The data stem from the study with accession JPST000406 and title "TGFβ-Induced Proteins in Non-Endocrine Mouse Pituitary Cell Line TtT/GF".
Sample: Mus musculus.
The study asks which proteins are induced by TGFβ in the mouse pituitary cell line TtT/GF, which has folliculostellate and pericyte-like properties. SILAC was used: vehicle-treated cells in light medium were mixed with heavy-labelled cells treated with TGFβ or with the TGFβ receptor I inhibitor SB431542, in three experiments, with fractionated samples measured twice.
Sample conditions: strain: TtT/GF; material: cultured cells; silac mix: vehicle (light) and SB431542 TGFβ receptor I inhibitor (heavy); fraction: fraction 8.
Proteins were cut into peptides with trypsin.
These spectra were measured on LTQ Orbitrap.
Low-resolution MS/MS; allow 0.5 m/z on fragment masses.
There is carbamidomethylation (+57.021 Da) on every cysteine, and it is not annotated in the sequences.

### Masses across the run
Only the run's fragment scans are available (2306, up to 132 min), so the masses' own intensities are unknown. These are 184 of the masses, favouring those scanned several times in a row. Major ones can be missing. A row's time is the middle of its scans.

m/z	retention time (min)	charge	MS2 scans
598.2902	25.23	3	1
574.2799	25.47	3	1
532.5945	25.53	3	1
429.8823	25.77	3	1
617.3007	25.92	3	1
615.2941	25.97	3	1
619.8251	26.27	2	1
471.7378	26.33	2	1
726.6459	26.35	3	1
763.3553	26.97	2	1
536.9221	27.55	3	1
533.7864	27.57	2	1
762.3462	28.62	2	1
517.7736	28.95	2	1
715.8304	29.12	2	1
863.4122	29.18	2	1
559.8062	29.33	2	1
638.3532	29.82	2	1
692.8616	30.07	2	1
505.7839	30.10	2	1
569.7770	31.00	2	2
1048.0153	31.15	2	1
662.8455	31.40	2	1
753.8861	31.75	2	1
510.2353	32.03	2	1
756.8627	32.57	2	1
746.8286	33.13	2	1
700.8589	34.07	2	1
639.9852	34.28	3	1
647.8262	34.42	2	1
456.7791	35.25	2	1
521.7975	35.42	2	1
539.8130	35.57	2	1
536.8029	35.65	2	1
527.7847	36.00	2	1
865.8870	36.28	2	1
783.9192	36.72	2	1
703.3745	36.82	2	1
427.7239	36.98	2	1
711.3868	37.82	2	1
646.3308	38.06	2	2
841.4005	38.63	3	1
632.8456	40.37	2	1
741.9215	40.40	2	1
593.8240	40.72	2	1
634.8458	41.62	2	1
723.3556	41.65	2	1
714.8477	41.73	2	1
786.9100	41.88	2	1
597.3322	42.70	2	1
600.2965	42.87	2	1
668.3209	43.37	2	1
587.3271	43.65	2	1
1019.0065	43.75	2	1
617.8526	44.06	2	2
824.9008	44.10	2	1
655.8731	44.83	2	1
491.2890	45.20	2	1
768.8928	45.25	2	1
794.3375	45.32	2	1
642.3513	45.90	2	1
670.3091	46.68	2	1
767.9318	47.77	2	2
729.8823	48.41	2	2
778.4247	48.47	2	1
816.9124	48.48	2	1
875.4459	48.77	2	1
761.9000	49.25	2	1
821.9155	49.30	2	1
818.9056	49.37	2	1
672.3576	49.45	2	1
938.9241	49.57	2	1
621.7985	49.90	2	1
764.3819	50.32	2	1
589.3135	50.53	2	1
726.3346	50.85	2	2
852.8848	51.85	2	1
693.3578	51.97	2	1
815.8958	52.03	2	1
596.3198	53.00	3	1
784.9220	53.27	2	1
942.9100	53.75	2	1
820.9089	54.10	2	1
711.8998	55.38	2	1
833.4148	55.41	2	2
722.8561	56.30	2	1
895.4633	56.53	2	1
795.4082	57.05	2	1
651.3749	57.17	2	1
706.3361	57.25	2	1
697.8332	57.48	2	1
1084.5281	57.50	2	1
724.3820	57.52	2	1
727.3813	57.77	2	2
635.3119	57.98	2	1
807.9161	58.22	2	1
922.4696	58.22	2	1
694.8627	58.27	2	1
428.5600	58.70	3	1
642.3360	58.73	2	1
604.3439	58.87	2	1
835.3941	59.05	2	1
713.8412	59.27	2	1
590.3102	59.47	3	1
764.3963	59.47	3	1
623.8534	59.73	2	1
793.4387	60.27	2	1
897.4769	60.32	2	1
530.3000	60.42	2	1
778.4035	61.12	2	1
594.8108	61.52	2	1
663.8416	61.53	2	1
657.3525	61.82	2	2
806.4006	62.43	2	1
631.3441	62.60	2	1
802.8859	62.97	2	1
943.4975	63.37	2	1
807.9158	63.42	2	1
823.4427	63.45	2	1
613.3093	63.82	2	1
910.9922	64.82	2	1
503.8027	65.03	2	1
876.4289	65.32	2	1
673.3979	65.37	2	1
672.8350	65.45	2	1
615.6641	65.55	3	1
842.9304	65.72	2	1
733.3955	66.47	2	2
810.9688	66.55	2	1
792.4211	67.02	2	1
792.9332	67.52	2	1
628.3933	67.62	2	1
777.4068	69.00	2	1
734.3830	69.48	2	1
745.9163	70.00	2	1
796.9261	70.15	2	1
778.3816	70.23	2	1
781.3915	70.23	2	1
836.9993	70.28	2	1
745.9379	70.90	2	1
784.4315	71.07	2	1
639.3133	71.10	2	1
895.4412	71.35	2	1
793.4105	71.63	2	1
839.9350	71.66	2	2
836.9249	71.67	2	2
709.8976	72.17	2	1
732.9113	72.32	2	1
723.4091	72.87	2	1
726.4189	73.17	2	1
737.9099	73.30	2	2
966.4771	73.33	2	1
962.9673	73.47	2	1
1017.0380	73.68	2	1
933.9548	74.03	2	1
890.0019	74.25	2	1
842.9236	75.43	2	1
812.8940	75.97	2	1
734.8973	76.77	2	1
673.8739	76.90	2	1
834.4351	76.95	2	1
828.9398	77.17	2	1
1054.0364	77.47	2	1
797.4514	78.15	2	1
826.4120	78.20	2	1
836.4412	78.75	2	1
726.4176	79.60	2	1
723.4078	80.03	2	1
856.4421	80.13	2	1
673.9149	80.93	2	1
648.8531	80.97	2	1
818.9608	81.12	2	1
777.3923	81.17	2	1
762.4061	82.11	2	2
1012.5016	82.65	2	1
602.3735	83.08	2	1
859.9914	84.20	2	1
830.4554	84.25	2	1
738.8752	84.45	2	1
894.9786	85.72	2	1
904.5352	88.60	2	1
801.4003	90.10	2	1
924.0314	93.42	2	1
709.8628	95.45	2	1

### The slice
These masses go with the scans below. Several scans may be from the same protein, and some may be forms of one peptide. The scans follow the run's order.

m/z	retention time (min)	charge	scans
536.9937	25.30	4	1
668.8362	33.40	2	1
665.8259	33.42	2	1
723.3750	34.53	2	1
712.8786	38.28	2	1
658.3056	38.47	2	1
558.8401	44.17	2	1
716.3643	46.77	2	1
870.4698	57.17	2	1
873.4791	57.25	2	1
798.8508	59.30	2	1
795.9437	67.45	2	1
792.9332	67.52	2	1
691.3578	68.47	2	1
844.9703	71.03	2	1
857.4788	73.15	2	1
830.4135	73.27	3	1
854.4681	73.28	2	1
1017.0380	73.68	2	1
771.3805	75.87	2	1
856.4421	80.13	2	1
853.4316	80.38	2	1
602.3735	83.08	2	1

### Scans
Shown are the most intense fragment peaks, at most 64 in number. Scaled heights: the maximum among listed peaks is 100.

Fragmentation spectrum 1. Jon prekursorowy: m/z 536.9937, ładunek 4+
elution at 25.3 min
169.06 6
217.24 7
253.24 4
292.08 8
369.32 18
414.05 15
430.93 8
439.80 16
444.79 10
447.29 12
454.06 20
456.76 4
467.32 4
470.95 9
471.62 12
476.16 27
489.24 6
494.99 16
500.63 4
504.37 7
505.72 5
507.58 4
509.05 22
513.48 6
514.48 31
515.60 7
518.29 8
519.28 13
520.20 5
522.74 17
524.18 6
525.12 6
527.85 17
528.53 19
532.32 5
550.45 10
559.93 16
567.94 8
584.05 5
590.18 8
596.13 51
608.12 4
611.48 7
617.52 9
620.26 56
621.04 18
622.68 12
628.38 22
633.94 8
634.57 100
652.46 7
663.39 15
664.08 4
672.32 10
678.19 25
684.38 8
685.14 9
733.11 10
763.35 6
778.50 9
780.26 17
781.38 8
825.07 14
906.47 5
Assignment: [+42.0106]-M[+15.9949]GAQDRPQCHFDIEINR
ID confidence: 40%
Peak assignments:
b10^2+: 620.26
y8^2+: 522.74
b10^3+: 414.05
b8^2+: 471.62
y7: 906.47

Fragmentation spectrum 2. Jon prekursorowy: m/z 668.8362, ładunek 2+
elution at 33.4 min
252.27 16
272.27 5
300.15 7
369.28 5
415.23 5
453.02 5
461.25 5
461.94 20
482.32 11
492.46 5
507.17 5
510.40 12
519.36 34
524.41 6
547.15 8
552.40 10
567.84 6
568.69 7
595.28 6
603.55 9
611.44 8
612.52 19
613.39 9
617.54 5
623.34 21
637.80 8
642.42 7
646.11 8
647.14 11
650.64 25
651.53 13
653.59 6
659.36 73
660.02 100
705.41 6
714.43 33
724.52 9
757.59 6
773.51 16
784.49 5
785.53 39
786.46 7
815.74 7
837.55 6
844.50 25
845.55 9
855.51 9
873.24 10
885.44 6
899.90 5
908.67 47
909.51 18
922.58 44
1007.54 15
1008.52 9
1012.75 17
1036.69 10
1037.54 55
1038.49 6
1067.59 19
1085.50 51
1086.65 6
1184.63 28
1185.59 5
Assignment: LWDHATMTEVK[+6.0201]
ID confidence: 99%
Peak assignments:
precursor-18^2+: 660.02
y9: 1037.54
b9: 1085.50
y8: 922.58
y7: 785.53
y9^2+: 519.36
y6: 714.43
b10: 1184.63
b5: 623.34
y8^2+: 461.94
y10^2+: 612.52
b9-18: 1067.59
y2: 252.27
y9-18^2+: 510.40
y4: 482.32
b4: 552.40
y5: 613.39
y10-18^2+: 603.55
b6: 724.52
b7: 855.51
y7 M+1: 786.46
b2: 300.15
a4: 524.41
b9 M+1: 1086.65
b7-18: 837.55
y9 M+1: 1038.49
b3: 415.23
b10 M+1: 1185.59
a2: 272.27

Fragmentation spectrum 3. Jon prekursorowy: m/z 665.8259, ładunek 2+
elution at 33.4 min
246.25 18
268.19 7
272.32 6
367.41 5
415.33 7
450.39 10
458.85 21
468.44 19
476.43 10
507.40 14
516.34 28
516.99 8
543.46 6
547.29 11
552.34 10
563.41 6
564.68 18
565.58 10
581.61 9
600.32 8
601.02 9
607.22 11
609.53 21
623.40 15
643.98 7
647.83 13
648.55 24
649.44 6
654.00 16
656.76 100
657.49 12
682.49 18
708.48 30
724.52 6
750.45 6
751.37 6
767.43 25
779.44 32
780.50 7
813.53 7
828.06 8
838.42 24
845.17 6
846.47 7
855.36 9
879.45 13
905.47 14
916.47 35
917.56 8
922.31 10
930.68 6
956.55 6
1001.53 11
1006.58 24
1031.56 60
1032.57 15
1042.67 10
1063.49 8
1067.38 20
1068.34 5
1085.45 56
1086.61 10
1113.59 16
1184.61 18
Compared with scan 2, the neutral mass is about 6.02 Da lighter. Recurring here: scan 2's b3, b4, b5, b6, b7, b9 and b10. Shifted by that mass: scan 2's y2 to 246.25, y4 to 476.43, y6 to 708.48, y7 to 779.44, y8 to 916.47.
Assignment: LWDHATMTEVK
ID confidence: 99%
Peak assignments:
precursor-18^2+: 656.76
y9: 1031.56
b9: 1085.45
y8: 916.47
y7: 779.44
y6: 708.48
y9^2+: 516.34
y10^2+: 609.53
y8^2+: 458.85
b10: 1184.61
y2: 246.25
b5: 623.40
y9 M+1: 1032.57
y9-18^2+: 507.40
b4: 552.34
b9 M+1: 1086.61
y4: 476.43
b7: 855.36
y10-18^2+: 600.32
y8 M+1: 917.56
y7 M+1: 780.50
b3: 415.33
b8: 956.55
b6: 724.52
a2: 272.32

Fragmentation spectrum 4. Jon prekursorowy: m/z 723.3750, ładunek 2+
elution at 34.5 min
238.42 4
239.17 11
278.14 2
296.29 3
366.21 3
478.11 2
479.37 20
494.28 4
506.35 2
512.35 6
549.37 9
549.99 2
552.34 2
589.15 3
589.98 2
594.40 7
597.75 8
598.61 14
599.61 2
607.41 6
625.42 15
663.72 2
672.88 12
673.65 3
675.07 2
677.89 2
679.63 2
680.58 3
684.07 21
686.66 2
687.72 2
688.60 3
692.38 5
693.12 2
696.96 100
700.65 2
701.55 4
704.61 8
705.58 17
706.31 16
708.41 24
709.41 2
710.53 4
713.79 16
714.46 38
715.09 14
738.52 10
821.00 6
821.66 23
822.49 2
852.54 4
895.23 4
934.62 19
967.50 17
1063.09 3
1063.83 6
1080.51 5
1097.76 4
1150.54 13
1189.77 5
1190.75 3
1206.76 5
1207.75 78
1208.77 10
Assignment: THGSEIINDLQGR[+6.0201]
ID confidence: 99%
Peak assignments:
y11: 1207.75
precursor-18^2+: 714.46
y6: 708.41
y7: 821.66
y4: 479.37
y8: 934.62
b9: 967.50
b6: 625.42
y10: 1150.54
y12^2+: 672.88
b2: 239.17
b7: 738.52
y11 M+1: 1208.77
y5: 594.40
b6-18: 607.41
b5: 512.35
y11-18: 1189.77
b10: 1080.51
b8: 852.54
a7: 710.53
b5-18: 494.28
b3: 296.29
y7 M+1: 822.49
y6 M+1: 709.41
b3-18: 278.14

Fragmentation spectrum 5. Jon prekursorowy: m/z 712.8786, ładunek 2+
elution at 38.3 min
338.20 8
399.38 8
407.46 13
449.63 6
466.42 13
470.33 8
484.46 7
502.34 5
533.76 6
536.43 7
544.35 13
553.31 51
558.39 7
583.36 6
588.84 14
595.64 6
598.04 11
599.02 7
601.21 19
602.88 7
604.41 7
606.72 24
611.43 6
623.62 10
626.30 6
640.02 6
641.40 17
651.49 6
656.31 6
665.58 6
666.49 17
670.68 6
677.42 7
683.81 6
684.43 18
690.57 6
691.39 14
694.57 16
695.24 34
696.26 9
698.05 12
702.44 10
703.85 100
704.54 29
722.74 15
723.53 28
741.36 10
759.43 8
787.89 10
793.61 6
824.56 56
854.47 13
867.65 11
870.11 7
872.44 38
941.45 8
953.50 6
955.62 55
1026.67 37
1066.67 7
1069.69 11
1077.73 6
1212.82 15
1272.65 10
Assignment: VESAPSLGATLSHR
ID confidence: 95%
Peak assignments:
precursor-18^2+: 703.85
b6-18: 553.31
b11: 1026.67
b8-18 or y7-18: 723.53
y6 or b7: 684.43
b7-18 or y6-18: 666.49
y8: 854.47
b5-18: 466.42
y7 or b8: 741.36
y3: 399.38
y9: 941.45
b5: 484.46

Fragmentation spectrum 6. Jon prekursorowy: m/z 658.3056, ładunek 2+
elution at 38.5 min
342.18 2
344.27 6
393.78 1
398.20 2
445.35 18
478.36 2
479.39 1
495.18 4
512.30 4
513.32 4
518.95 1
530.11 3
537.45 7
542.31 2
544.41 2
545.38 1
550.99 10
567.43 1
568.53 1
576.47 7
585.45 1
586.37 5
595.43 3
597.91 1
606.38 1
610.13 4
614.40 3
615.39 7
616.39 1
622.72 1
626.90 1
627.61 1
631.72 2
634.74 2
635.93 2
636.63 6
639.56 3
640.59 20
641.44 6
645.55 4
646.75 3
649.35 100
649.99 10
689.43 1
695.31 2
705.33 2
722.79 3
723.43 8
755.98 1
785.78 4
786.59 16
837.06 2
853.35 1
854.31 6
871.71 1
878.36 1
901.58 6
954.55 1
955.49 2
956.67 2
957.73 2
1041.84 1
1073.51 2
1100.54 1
Assignment: QNGDDPLMTYR[+6.0201]
ID confidence: 99%
Peak assignments:
precursor-18^2+: 649.35
y3: 445.35
y6: 786.59
b7-17: 723.43
y9^2+: 537.45
y4: 576.47
y2: 344.27
y7: 901.58
b5-18: 512.30
y9: 1073.51

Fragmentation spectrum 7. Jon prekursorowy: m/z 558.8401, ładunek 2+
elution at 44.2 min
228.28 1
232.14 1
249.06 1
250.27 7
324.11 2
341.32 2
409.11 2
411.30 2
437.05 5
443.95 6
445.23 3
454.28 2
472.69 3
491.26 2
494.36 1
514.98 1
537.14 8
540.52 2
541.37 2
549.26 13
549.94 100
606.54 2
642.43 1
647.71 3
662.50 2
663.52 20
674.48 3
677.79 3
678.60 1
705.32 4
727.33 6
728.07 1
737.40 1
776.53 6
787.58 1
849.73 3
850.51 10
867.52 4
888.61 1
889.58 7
Assignment: QVLLGDQIPK[+6.0201]
ID confidence: 99%
Peak assignments:
precursor-18^2+: 549.94
y6: 663.52
b8-17: 850.51
y8: 889.58
y2: 250.27
y7: 776.53
b8: 867.52
b3: 341.32

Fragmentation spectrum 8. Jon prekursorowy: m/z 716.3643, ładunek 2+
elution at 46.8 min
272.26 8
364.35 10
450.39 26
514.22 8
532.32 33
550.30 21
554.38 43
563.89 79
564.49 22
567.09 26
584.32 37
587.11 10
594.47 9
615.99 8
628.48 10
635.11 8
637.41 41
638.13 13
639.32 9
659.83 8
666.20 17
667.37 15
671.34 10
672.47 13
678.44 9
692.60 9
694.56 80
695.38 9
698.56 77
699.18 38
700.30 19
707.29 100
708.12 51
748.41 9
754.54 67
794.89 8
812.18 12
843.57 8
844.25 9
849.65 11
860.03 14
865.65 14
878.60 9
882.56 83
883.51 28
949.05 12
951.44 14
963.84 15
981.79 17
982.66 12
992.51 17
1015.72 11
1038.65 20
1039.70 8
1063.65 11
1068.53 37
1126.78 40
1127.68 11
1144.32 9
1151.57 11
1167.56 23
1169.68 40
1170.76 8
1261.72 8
Assignment: YTEGVQSLNWTK[+6.0201]
ID confidence: 99%
Peak assignments:
precursor-18^2+: 707.29
y7: 882.56
y6: 754.54
y4: 554.38
y10^2+: 584.32
b5-18: 532.32
y7 M+1: 883.51
y10: 1167.56
b5: 550.30
y9: 1038.65
b9: 992.51
b8: 878.60
b6: 678.44
b7-17: 748.41
y9 M+1: 1039.70
b11-18: 1261.72
y11^2+: 635.11

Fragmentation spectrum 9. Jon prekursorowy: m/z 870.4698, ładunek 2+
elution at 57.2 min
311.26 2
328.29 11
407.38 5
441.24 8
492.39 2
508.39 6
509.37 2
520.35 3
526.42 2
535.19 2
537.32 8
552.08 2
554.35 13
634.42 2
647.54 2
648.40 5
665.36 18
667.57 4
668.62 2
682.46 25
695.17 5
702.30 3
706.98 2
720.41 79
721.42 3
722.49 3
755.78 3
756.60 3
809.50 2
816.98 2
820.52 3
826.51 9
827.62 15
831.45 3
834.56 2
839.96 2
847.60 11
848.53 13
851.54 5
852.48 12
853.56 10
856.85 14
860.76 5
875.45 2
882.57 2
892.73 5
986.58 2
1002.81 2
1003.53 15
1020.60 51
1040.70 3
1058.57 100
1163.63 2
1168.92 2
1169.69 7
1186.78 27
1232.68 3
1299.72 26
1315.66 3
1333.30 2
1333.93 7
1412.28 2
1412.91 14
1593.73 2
Assignment: NNVILQPLQPDTPYK
ID confidence: 99%
Peak assignments:
y9: 1058.57
y6: 720.41
b9: 1020.60
y10: 1186.78
y11: 1299.72
b6: 682.46
b6-17: 665.36
b9-17: 1003.53
y12: 1412.91
y7: 848.53
b5: 554.35
b3: 328.29
b4: 441.24
b5-17: 537.32
b12: 1333.93
y10-17: 1169.69
y4: 508.39
b8: 892.73
y3: 407.38
y7-17: 831.45
y6 M+1: 721.42
y9-18: 1040.70
b11: 1232.68
b12-18: 1315.66
y13^2+: 756.60
y4 M+1: 509.37

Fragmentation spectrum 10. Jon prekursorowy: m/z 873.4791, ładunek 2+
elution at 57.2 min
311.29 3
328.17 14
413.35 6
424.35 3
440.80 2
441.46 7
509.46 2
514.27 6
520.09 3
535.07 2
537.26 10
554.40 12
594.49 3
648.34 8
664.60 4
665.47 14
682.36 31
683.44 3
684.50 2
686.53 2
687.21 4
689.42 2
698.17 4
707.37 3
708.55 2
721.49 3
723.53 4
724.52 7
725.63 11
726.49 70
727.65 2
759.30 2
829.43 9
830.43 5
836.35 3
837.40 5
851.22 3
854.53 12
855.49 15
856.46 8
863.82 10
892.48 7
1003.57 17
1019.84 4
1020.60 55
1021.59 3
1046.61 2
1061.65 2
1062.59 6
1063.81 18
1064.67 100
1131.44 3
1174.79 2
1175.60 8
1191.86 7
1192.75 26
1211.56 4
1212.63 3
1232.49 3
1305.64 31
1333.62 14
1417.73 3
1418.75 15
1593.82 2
Compared with scan 9, the neutral mass is about 6.02 Da heavier. Shared peaks include scan 9's b3, b4, b5, b6, b8, b9, b11 and b12. Shifted by that mass: scan 9's y4 to 514.27, y6 to 726.49, y7 to 854.53, y9 to 1064.67, y10 to 1192.75.
Assignment: NNVILQPLQPDTPYK[+6.0201]
ID confidence: 99%
Peak assignments:
y9: 1064.67
y6: 726.49
b9: 1020.60
b6: 682.36
y11: 1305.64
y10: 1192.75
b9-17: 1003.57
y12: 1418.75
b6-17: 665.47
b3: 328.17
b12: 1333.62
b5: 554.40
y7: 854.53
b5-17: 537.26
y10-17: 1175.60
b4: 441.46
b8: 892.48
y4: 514.27
y7-17: 837.40
b4-17: 424.35
b9 M+1: 1021.59
b11: 1232.49
y7-18: 836.35
b3-17: 311.29
b6 M+1: 683.44
y6 M+1: 727.65
y9-18: 1046.61
b14: 1593.82

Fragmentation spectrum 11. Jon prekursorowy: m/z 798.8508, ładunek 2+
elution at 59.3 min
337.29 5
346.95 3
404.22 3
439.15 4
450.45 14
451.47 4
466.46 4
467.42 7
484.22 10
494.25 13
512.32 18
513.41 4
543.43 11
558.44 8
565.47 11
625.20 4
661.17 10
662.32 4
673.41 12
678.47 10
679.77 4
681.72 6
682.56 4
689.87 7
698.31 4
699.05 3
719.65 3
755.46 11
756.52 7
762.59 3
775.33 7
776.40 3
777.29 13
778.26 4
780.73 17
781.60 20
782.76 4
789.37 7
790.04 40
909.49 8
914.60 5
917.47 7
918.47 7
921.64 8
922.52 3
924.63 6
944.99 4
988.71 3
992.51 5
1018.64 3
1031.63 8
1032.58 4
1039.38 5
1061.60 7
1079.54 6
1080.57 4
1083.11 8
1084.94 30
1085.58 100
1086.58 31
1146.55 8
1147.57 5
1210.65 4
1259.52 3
Assignment: FSGGYPALMDCMNK[+6.0201]
ID confidence: 99%
Peak assignments:
y9: 1085.58
precursor-18^2+: 790.04
y9 M+1: 1086.58
b5: 512.32
y7-18^2+: 450.45
b5-18: 494.25
y5: 673.41
y9^2+: 543.43
a5: 484.22
y4: 558.44
b8-18: 775.33
y7: 917.47
b9: 924.63
b5 M+1: 513.41
b8-18 M+1: 776.40

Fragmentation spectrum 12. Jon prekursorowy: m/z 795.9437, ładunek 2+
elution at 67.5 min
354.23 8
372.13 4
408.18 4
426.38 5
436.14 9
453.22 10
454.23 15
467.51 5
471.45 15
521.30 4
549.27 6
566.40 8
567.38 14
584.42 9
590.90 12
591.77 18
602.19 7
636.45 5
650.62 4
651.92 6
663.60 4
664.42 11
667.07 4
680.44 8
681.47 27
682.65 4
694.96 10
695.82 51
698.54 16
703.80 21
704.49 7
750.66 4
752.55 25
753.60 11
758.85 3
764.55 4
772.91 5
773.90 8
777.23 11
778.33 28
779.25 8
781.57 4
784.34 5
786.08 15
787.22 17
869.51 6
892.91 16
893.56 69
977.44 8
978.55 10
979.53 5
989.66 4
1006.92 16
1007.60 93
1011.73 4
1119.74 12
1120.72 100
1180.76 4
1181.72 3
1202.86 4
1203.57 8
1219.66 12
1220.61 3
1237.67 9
Assignment: SLGNVINPDTIISGGK[+6.0201]
ID confidence: 99%
Peak assignments:
y11: 1120.72
y10: 1007.60
y9: 893.56
y14^2+: 695.82
y7: 681.47
y15^2+: 752.55
precursor-18^2+: 787.22
b7: 698.54
b5-17: 454.23
b5: 471.45
b6-17: 567.38
y12: 1219.66
y7-17: 664.42
b5-18: 453.22
b12: 1237.67
b6: 584.42
y4 or b4-18: 354.23
b6-18: 566.40
b7-18: 680.44
b4: 372.13
y7 M+1: 682.65
y10-18: 989.66

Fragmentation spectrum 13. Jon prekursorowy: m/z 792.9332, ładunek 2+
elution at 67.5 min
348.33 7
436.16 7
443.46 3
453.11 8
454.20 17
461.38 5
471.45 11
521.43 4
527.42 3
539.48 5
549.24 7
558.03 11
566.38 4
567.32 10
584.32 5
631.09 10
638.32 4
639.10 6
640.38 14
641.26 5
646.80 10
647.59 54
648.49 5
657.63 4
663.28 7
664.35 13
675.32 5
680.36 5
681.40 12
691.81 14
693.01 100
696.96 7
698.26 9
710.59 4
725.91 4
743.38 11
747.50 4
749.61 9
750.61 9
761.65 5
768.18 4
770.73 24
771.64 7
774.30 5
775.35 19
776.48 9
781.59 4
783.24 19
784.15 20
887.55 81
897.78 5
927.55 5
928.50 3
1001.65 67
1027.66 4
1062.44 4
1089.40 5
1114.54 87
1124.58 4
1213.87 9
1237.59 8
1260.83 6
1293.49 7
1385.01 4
Compared with scan 12, the neutral mass is about 6.02 Da lighter. The peaks in common include that scan's b5, b6, b7 and b12. Moved by the same mass: scan 12's y7 to 675.32, y9 to 887.55, y10 to 1001.65, y11 to 1114.54, y12 to 1213.87.
Assignment: SLGNVINPDTIISGGK
ID confidence: 99%
Peak assignments:
y14^2+: 693.01
y11: 1114.54
y9: 887.55
y10: 1001.65
precursor-18^2+: 784.15
b5-17: 454.20
y13^2+: 664.35
b7-17: 681.40
y11^2+: 558.03
b5: 471.45
b6-17: 567.32
y12: 1213.87
b7: 698.26
y15^2+: 749.61
b12: 1237.59
y4: 348.33
b7-18: 680.36
b6: 584.32
y5: 461.38
y7: 675.32
y14: 1385.01
b11: 1124.58
b6-18: 566.38

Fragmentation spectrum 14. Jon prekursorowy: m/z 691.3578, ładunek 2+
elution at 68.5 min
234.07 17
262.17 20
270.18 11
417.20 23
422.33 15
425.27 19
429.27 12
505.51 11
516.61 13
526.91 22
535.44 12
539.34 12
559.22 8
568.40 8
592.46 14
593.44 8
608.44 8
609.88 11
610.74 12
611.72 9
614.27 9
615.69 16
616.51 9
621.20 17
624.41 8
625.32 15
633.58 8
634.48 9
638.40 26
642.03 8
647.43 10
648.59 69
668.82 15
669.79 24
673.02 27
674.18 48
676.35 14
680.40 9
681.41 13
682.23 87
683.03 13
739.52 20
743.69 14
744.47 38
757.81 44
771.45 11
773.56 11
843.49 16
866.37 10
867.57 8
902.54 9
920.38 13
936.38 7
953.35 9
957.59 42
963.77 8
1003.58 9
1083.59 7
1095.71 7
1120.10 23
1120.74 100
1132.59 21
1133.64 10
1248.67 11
Assignment: NFYNVDISYLK[+6.0201]
ID confidence: 99%
Peak assignments:
y9: 1120.74
precursor-18^2+: 682.23
y8: 957.59
y6: 744.47
b5: 638.40
b2: 262.17
b3: 425.27
y7: 843.49
y7^2+: 422.33
b4: 539.34
y3: 429.27
b7: 866.37
y10^2+: 634.48
b8: 953.35
b8-17: 936.38

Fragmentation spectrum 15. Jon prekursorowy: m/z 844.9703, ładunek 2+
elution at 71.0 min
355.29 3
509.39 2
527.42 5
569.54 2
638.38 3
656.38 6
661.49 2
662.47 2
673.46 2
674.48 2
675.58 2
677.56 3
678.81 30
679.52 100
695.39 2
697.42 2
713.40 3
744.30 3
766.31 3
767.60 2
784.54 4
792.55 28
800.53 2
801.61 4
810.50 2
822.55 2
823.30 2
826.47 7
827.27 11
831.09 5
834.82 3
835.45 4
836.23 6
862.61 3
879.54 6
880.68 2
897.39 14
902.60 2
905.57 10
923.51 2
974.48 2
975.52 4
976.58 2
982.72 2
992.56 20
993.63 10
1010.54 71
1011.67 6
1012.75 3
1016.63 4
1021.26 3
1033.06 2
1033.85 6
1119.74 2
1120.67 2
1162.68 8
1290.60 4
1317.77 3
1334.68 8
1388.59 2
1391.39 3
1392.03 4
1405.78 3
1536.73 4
Assignment: SPLTQEQLIPNLAMK[+6.0201]
ID confidence: 99%
Peak assignments:
y6: 679.52
b9: 1010.54
y7: 792.55
b9-18: 992.56
b8: 897.39
y8: 905.57
y10: 1162.68
b12: 1334.68
b9 M+1: 1011.67
b6: 656.38
b8-18: 879.54
y9: 1033.85
b5: 527.42
y9-17: 1016.63
y14^2+: 801.61
b7: 784.54
b14: 1536.73
y3: 355.29
b13: 1405.78
b6-18: 638.38
b12-17: 1317.77
b7-18: 766.31
b8-18 M+1: 880.68
b5-18: 509.39
y6-18: 661.49

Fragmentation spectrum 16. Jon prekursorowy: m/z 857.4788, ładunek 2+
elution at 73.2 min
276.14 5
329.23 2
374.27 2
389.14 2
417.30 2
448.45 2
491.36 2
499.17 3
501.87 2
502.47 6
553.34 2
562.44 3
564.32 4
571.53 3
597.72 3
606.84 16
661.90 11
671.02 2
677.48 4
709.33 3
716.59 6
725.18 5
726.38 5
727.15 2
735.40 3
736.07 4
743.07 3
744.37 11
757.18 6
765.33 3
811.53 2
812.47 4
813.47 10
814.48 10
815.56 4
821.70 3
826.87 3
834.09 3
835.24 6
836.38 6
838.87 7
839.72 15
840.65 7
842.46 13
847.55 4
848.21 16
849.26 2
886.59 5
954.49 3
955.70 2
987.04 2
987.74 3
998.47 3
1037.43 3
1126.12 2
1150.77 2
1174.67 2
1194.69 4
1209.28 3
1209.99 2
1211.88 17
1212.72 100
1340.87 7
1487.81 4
Assignment: ILFQPQTAVYESLAK[+6.0201]
ID confidence: 99%
Peak assignments:
y11: 1212.72
y11^2+: 606.84
y12-18^2+: 661.90
y13^2+: 744.37
y12: 1340.87
y6: 716.59
b4: 502.47
y8: 886.59
y11-18: 1194.69
a5: 571.53
y9: 987.74
b7-17: 811.53
y12^2+: 671.02
b3: 374.27

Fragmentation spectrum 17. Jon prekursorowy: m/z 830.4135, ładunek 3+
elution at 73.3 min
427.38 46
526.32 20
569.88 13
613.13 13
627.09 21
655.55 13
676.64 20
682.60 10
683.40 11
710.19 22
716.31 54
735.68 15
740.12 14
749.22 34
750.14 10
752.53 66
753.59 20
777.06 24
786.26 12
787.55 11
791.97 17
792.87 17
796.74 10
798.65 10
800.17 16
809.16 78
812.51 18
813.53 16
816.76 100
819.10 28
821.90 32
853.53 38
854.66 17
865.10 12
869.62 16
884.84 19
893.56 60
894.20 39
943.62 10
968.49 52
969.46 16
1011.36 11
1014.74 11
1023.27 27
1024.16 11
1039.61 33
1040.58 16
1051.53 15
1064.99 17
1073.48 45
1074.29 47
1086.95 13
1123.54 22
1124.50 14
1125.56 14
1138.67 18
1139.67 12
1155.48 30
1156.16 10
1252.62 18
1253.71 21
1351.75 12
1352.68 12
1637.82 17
Assignment: DEVTCVGHIIGAVVADTPEHAHR[+6.0201]
ID confidence: 99%
Peak assignments:
y6: 752.53
y17^2+: 893.56
y20^3+: 716.31
y8: 968.49
y7^2+ or b4-18: 427.38
y20^2+: 1073.48
y7: 853.53
y21^3+: 749.22
y9: 1039.61
b22^2+: 1155.48
b16^2+: 819.10
y19^2+: 1023.27
y21^2+: 1123.54
b12^2+: 627.09
b13^2+: 676.64
y6 M+1: 753.59
y4: 526.32
y10: 1138.67
b12: 1252.62
y7 M+1: 854.66
b17^2+: 869.62
y9 M+1: 1040.58
y8 M+1: 969.46
y14^2+: 740.12
y10^2+: 569.88
y5: 655.55
b21^2+: 1086.95
y10 M+1: 1139.67
b13 M+1: 1352.68
y16^2+: 865.10
b13: 1351.75
b9: 1011.36
y13^2+: 683.40
y15^2+: 796.74
y19^3+: 682.60

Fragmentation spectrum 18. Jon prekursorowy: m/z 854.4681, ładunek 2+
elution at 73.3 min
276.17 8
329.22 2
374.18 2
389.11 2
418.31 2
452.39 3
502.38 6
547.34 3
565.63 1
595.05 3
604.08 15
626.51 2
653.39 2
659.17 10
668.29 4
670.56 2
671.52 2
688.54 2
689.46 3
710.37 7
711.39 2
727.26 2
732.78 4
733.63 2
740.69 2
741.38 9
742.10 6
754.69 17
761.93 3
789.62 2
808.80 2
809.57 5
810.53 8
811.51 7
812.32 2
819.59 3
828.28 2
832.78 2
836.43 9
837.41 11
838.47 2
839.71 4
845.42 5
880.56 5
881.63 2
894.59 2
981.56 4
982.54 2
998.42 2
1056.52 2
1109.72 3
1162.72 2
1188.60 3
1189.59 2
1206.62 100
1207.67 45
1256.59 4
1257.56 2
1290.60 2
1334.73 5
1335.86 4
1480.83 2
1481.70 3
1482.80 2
Relative to scan 16, this peptide measures about 6.02 Da lighter. Recurring here: scan 16's b4. Moved by the same mass, divided by the ion's charge: scan 16's y8 to 880.56, y11 to 1206.62, y11^2+ to 604.08, y12 to 1334.73, y13^2+ to 741.38.
Assignment: ILFQPQTAVYESLAK
ID confidence: 99%
Peak assignments:
y11: 1206.62
y11 M+1: 1207.67
y11^2+: 604.08
y12-18^2+: 659.17
y13^2+: 741.38
b7-18: 810.53
b4: 502.38
y7: 809.57
precursor-18^2+: 845.42
y8: 880.56
y12: 1334.73
y12 M+1: 1335.86
y10: 1109.72
y13: 1481.70
y11-18: 1188.60
y5: 547.34
y13 M+1: 1482.80
y4: 418.31

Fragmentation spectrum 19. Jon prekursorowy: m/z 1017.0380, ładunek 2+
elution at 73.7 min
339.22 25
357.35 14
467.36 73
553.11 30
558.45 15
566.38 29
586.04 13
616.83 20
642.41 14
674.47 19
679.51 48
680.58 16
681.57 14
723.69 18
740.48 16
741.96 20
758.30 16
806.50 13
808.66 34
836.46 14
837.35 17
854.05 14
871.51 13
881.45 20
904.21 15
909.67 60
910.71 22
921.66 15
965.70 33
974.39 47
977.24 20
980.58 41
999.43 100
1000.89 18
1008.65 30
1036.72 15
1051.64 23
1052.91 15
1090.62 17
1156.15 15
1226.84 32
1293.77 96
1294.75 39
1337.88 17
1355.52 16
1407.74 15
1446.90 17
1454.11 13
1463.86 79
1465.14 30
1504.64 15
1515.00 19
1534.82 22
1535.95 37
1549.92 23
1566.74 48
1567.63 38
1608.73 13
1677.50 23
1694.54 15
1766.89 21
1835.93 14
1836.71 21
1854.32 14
Assignment: LNEAAAGLNQAATELVQASR[+6.0201]
ID confidence: 99%
Peak assignments:
y12: 1293.77
y14: 1463.86
y4: 467.36
y8: 909.67
b16: 1566.74
y6: 679.51
y9: 980.58
y12 M+1: 1294.75
b16 M+1: 1567.63
y7: 808.66
y5: 566.38
y3 or b3-18: 339.22
y10: 1051.64
b16-17: 1549.92
y8 M+1: 910.71
y15: 1534.82
y14-17: 1446.90
b9-17: 837.35
y6 M+1: 680.58
b8: 740.48
b19-17: 1835.93
b3: 357.35
b9-18: 836.46

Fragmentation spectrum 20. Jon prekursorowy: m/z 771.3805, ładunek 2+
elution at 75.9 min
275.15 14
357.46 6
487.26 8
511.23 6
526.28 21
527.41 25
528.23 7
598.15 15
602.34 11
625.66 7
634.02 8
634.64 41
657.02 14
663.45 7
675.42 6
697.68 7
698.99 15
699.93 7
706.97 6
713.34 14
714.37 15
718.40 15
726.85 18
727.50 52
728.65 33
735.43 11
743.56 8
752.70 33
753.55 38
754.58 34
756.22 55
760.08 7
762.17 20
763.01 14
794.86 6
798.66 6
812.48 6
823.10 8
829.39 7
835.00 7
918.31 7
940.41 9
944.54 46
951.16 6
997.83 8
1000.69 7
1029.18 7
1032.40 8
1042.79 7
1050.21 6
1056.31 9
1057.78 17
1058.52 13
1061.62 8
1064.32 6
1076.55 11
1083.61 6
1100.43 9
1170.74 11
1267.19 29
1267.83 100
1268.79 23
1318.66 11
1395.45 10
Assignment: NCPLIDNICAFAK[+6.0201]
ID confidence: 99%
Peak assignments:
y11: 1267.83
y8: 944.54
y11^2+: 634.64
y11 M+1: 1268.79
y9: 1057.78
y12^2+: 714.37
b5: 598.15
b2: 275.15
b6: 713.34
b11: 1318.66
y5: 602.34
y10: 1170.74
b8: 940.41
b9: 1100.43
y7: 829.39
b9-17: 1083.61
y7-17: 812.48

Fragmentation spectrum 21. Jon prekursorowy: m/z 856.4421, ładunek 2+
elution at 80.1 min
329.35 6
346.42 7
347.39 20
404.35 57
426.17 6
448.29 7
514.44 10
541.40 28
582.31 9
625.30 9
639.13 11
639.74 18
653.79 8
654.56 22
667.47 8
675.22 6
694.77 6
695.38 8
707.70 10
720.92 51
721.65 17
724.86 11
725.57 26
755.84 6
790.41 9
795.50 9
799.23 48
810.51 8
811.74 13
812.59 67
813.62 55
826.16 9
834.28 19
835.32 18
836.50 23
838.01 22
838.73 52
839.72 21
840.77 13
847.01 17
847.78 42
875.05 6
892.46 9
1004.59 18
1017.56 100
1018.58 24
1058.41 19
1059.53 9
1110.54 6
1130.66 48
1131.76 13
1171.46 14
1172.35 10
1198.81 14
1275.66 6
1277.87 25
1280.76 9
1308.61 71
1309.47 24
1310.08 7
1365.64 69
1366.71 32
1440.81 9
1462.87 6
Assignment: DGVYFLYEALHGPPK[+6.0201]
ID confidence: 99%
Peak assignments:
y9: 1017.56
b11: 1308.61
b12: 1365.64
y4: 404.35
y12^2+: 720.92
y10: 1130.66
y14^2+: 799.23
precursor-18^2+: 847.78
b12 M+1: 1366.71
y5: 541.40
y7: 725.57
y11: 1277.87
y9 M+1: 1018.58
b11 M+1: 1309.47
y8-18: 836.50
y6: 654.56
y3: 347.39
b9: 1058.41
y11^2+: 639.74
b10: 1171.46
y10 M+1: 1131.76
b10 M+1: 1172.35
b5: 582.31
b9 M+1: 1059.53
y12: 1440.81
b6: 695.38
a6: 667.47
b13: 1462.87
y3-18: 329.35

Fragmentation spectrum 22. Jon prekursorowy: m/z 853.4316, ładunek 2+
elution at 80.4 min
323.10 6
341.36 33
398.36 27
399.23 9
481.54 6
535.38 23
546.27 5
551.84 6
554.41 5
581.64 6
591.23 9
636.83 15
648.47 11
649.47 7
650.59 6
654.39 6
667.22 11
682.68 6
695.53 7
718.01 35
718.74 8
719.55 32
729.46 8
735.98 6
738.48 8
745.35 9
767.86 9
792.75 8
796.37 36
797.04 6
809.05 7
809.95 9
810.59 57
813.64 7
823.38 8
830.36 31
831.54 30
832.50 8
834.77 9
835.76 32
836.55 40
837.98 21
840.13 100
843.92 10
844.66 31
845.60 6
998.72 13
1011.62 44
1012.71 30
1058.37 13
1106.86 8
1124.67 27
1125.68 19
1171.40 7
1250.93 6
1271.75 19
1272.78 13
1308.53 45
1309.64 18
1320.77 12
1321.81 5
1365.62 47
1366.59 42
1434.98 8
Compared with scan 21, this peptide measures about 6.02 Da lighter. The peaks in common include that scan's b6 and b12. Shifted by that mass: scan 21's y3 to 341.36, y4 to 398.36, y5 to 535.38, y6 to 648.47, y7 to 719.55.
Assignment: DGVYFLYEALHGPPK
ID confidence: 99%
Peak assignments:
b12: 1365.62
y9: 1011.62
b12 M+1: 1366.59
y14^2+: 796.37
y12^2+: 718.01
y3: 341.36
y7: 719.55
precursor-18^2+: 844.66
y9 M+1: 1012.71
y4: 398.36
y10: 1124.67
y5: 535.38
y11: 1271.75
y10 M+1: 1125.68
y11 M+1: 1272.78
y6: 648.47
y4 M+1: 399.23
b6: 695.53

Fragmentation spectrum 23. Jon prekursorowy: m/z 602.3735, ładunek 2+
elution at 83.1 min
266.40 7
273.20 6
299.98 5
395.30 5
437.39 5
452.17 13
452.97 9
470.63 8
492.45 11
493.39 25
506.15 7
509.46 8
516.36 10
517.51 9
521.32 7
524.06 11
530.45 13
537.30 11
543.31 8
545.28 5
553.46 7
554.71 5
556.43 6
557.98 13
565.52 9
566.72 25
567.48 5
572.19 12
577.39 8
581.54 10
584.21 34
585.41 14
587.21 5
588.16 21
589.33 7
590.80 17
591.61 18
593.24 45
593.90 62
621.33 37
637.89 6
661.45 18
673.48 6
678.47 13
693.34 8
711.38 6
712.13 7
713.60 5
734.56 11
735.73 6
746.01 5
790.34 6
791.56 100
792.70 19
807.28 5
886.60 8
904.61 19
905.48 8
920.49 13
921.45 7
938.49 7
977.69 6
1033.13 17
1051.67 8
Assignment: EGLLGLQNLLK[+6.0201]
ID confidence: 99%
Peak assignments:
y7: 791.56
precursor-18^2+: 593.24
y5: 621.33
y4: 493.39
y7 M+1: 792.70
y8: 904.61
b9-18: 920.49
y6: 734.56
y8-18: 886.60
y9^2+: 509.46
b7-18: 693.34
y8 M+1: 905.48
b10: 1051.67
b9: 938.49
y2: 266.40
y6 M+1: 735.73
b7: 711.38
b4-18: 395.30

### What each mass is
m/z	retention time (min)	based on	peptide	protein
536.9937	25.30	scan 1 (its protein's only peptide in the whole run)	[+42.0106]-M[+15.9949]GAQDRPQCHFDIEINR (only a guess)	Nktr, if the peptide is right (rests on one peptide)
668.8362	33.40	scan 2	LWDHATMTEVK[+6.0201]	Strap
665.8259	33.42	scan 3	LWDHATMTEVK	Strap
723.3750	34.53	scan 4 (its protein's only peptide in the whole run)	THGSEIINDLQGR[+6.0201]	Rock2 (rests on one peptide)
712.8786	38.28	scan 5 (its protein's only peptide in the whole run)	VESAPSLGATLSHR	Zfp831 (rests on one peptide)
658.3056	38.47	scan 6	QNGDDPLMTYR[+6.0201]	Lmna
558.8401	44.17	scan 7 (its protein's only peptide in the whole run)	QVLLGDQIPK[+6.0201]	Psmb6 (rests on one peptide)
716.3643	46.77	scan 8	YTEGVQSLNWTK[+6.0201]	Supt16h
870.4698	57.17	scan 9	NNVILQPLQPDTPYK	Col12a1
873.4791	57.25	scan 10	NNVILQPLQPDTPYK[+6.0201]	Col12a1
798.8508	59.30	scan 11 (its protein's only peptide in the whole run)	FSGGYPALMDCMNK[+6.0201]	Nipsnap1 (rests on one peptide)
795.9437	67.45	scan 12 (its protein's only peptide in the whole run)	SLGNVINPDTIISGGK[+6.0201]	Iars2 (rests on one peptide)
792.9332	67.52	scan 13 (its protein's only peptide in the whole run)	SLGNVINPDTIISGGK	Iars2 (rests on one peptide)
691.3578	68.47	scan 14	NFYNVDISYLK[+6.0201]	Ctsb
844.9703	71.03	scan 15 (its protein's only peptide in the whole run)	SPLTQEQLIPNLAMK[+6.0201]	Stub1 (rests on one peptide)
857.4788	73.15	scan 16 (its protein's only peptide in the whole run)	ILFQPQTAVYESLAK[+6.0201]	Sec24d (rests on one peptide)
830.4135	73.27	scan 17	DEVTCVGHIIGAVVADTPEHAHR[+6.0201]	Xdh
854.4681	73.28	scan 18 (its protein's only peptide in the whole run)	ILFQPQTAVYESLAK	Sec24d (rests on one peptide)
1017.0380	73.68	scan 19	LNEAAAGLNQAATELVQASR[+6.0201]	Tln1
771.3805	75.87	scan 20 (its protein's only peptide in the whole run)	NCPLIDNICAFAK[+6.0201]	Acsl4 (rests on one peptide)
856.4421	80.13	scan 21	DGVYFLYEALHGPPK[+6.0201]	Adss2
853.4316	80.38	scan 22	DGVYFLYEALHGPPK	Adss2
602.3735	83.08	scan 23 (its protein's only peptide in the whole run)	EGLLGLQNLLK[+6.0201]	Clasp1 (or a close relative) (rests on one peptide)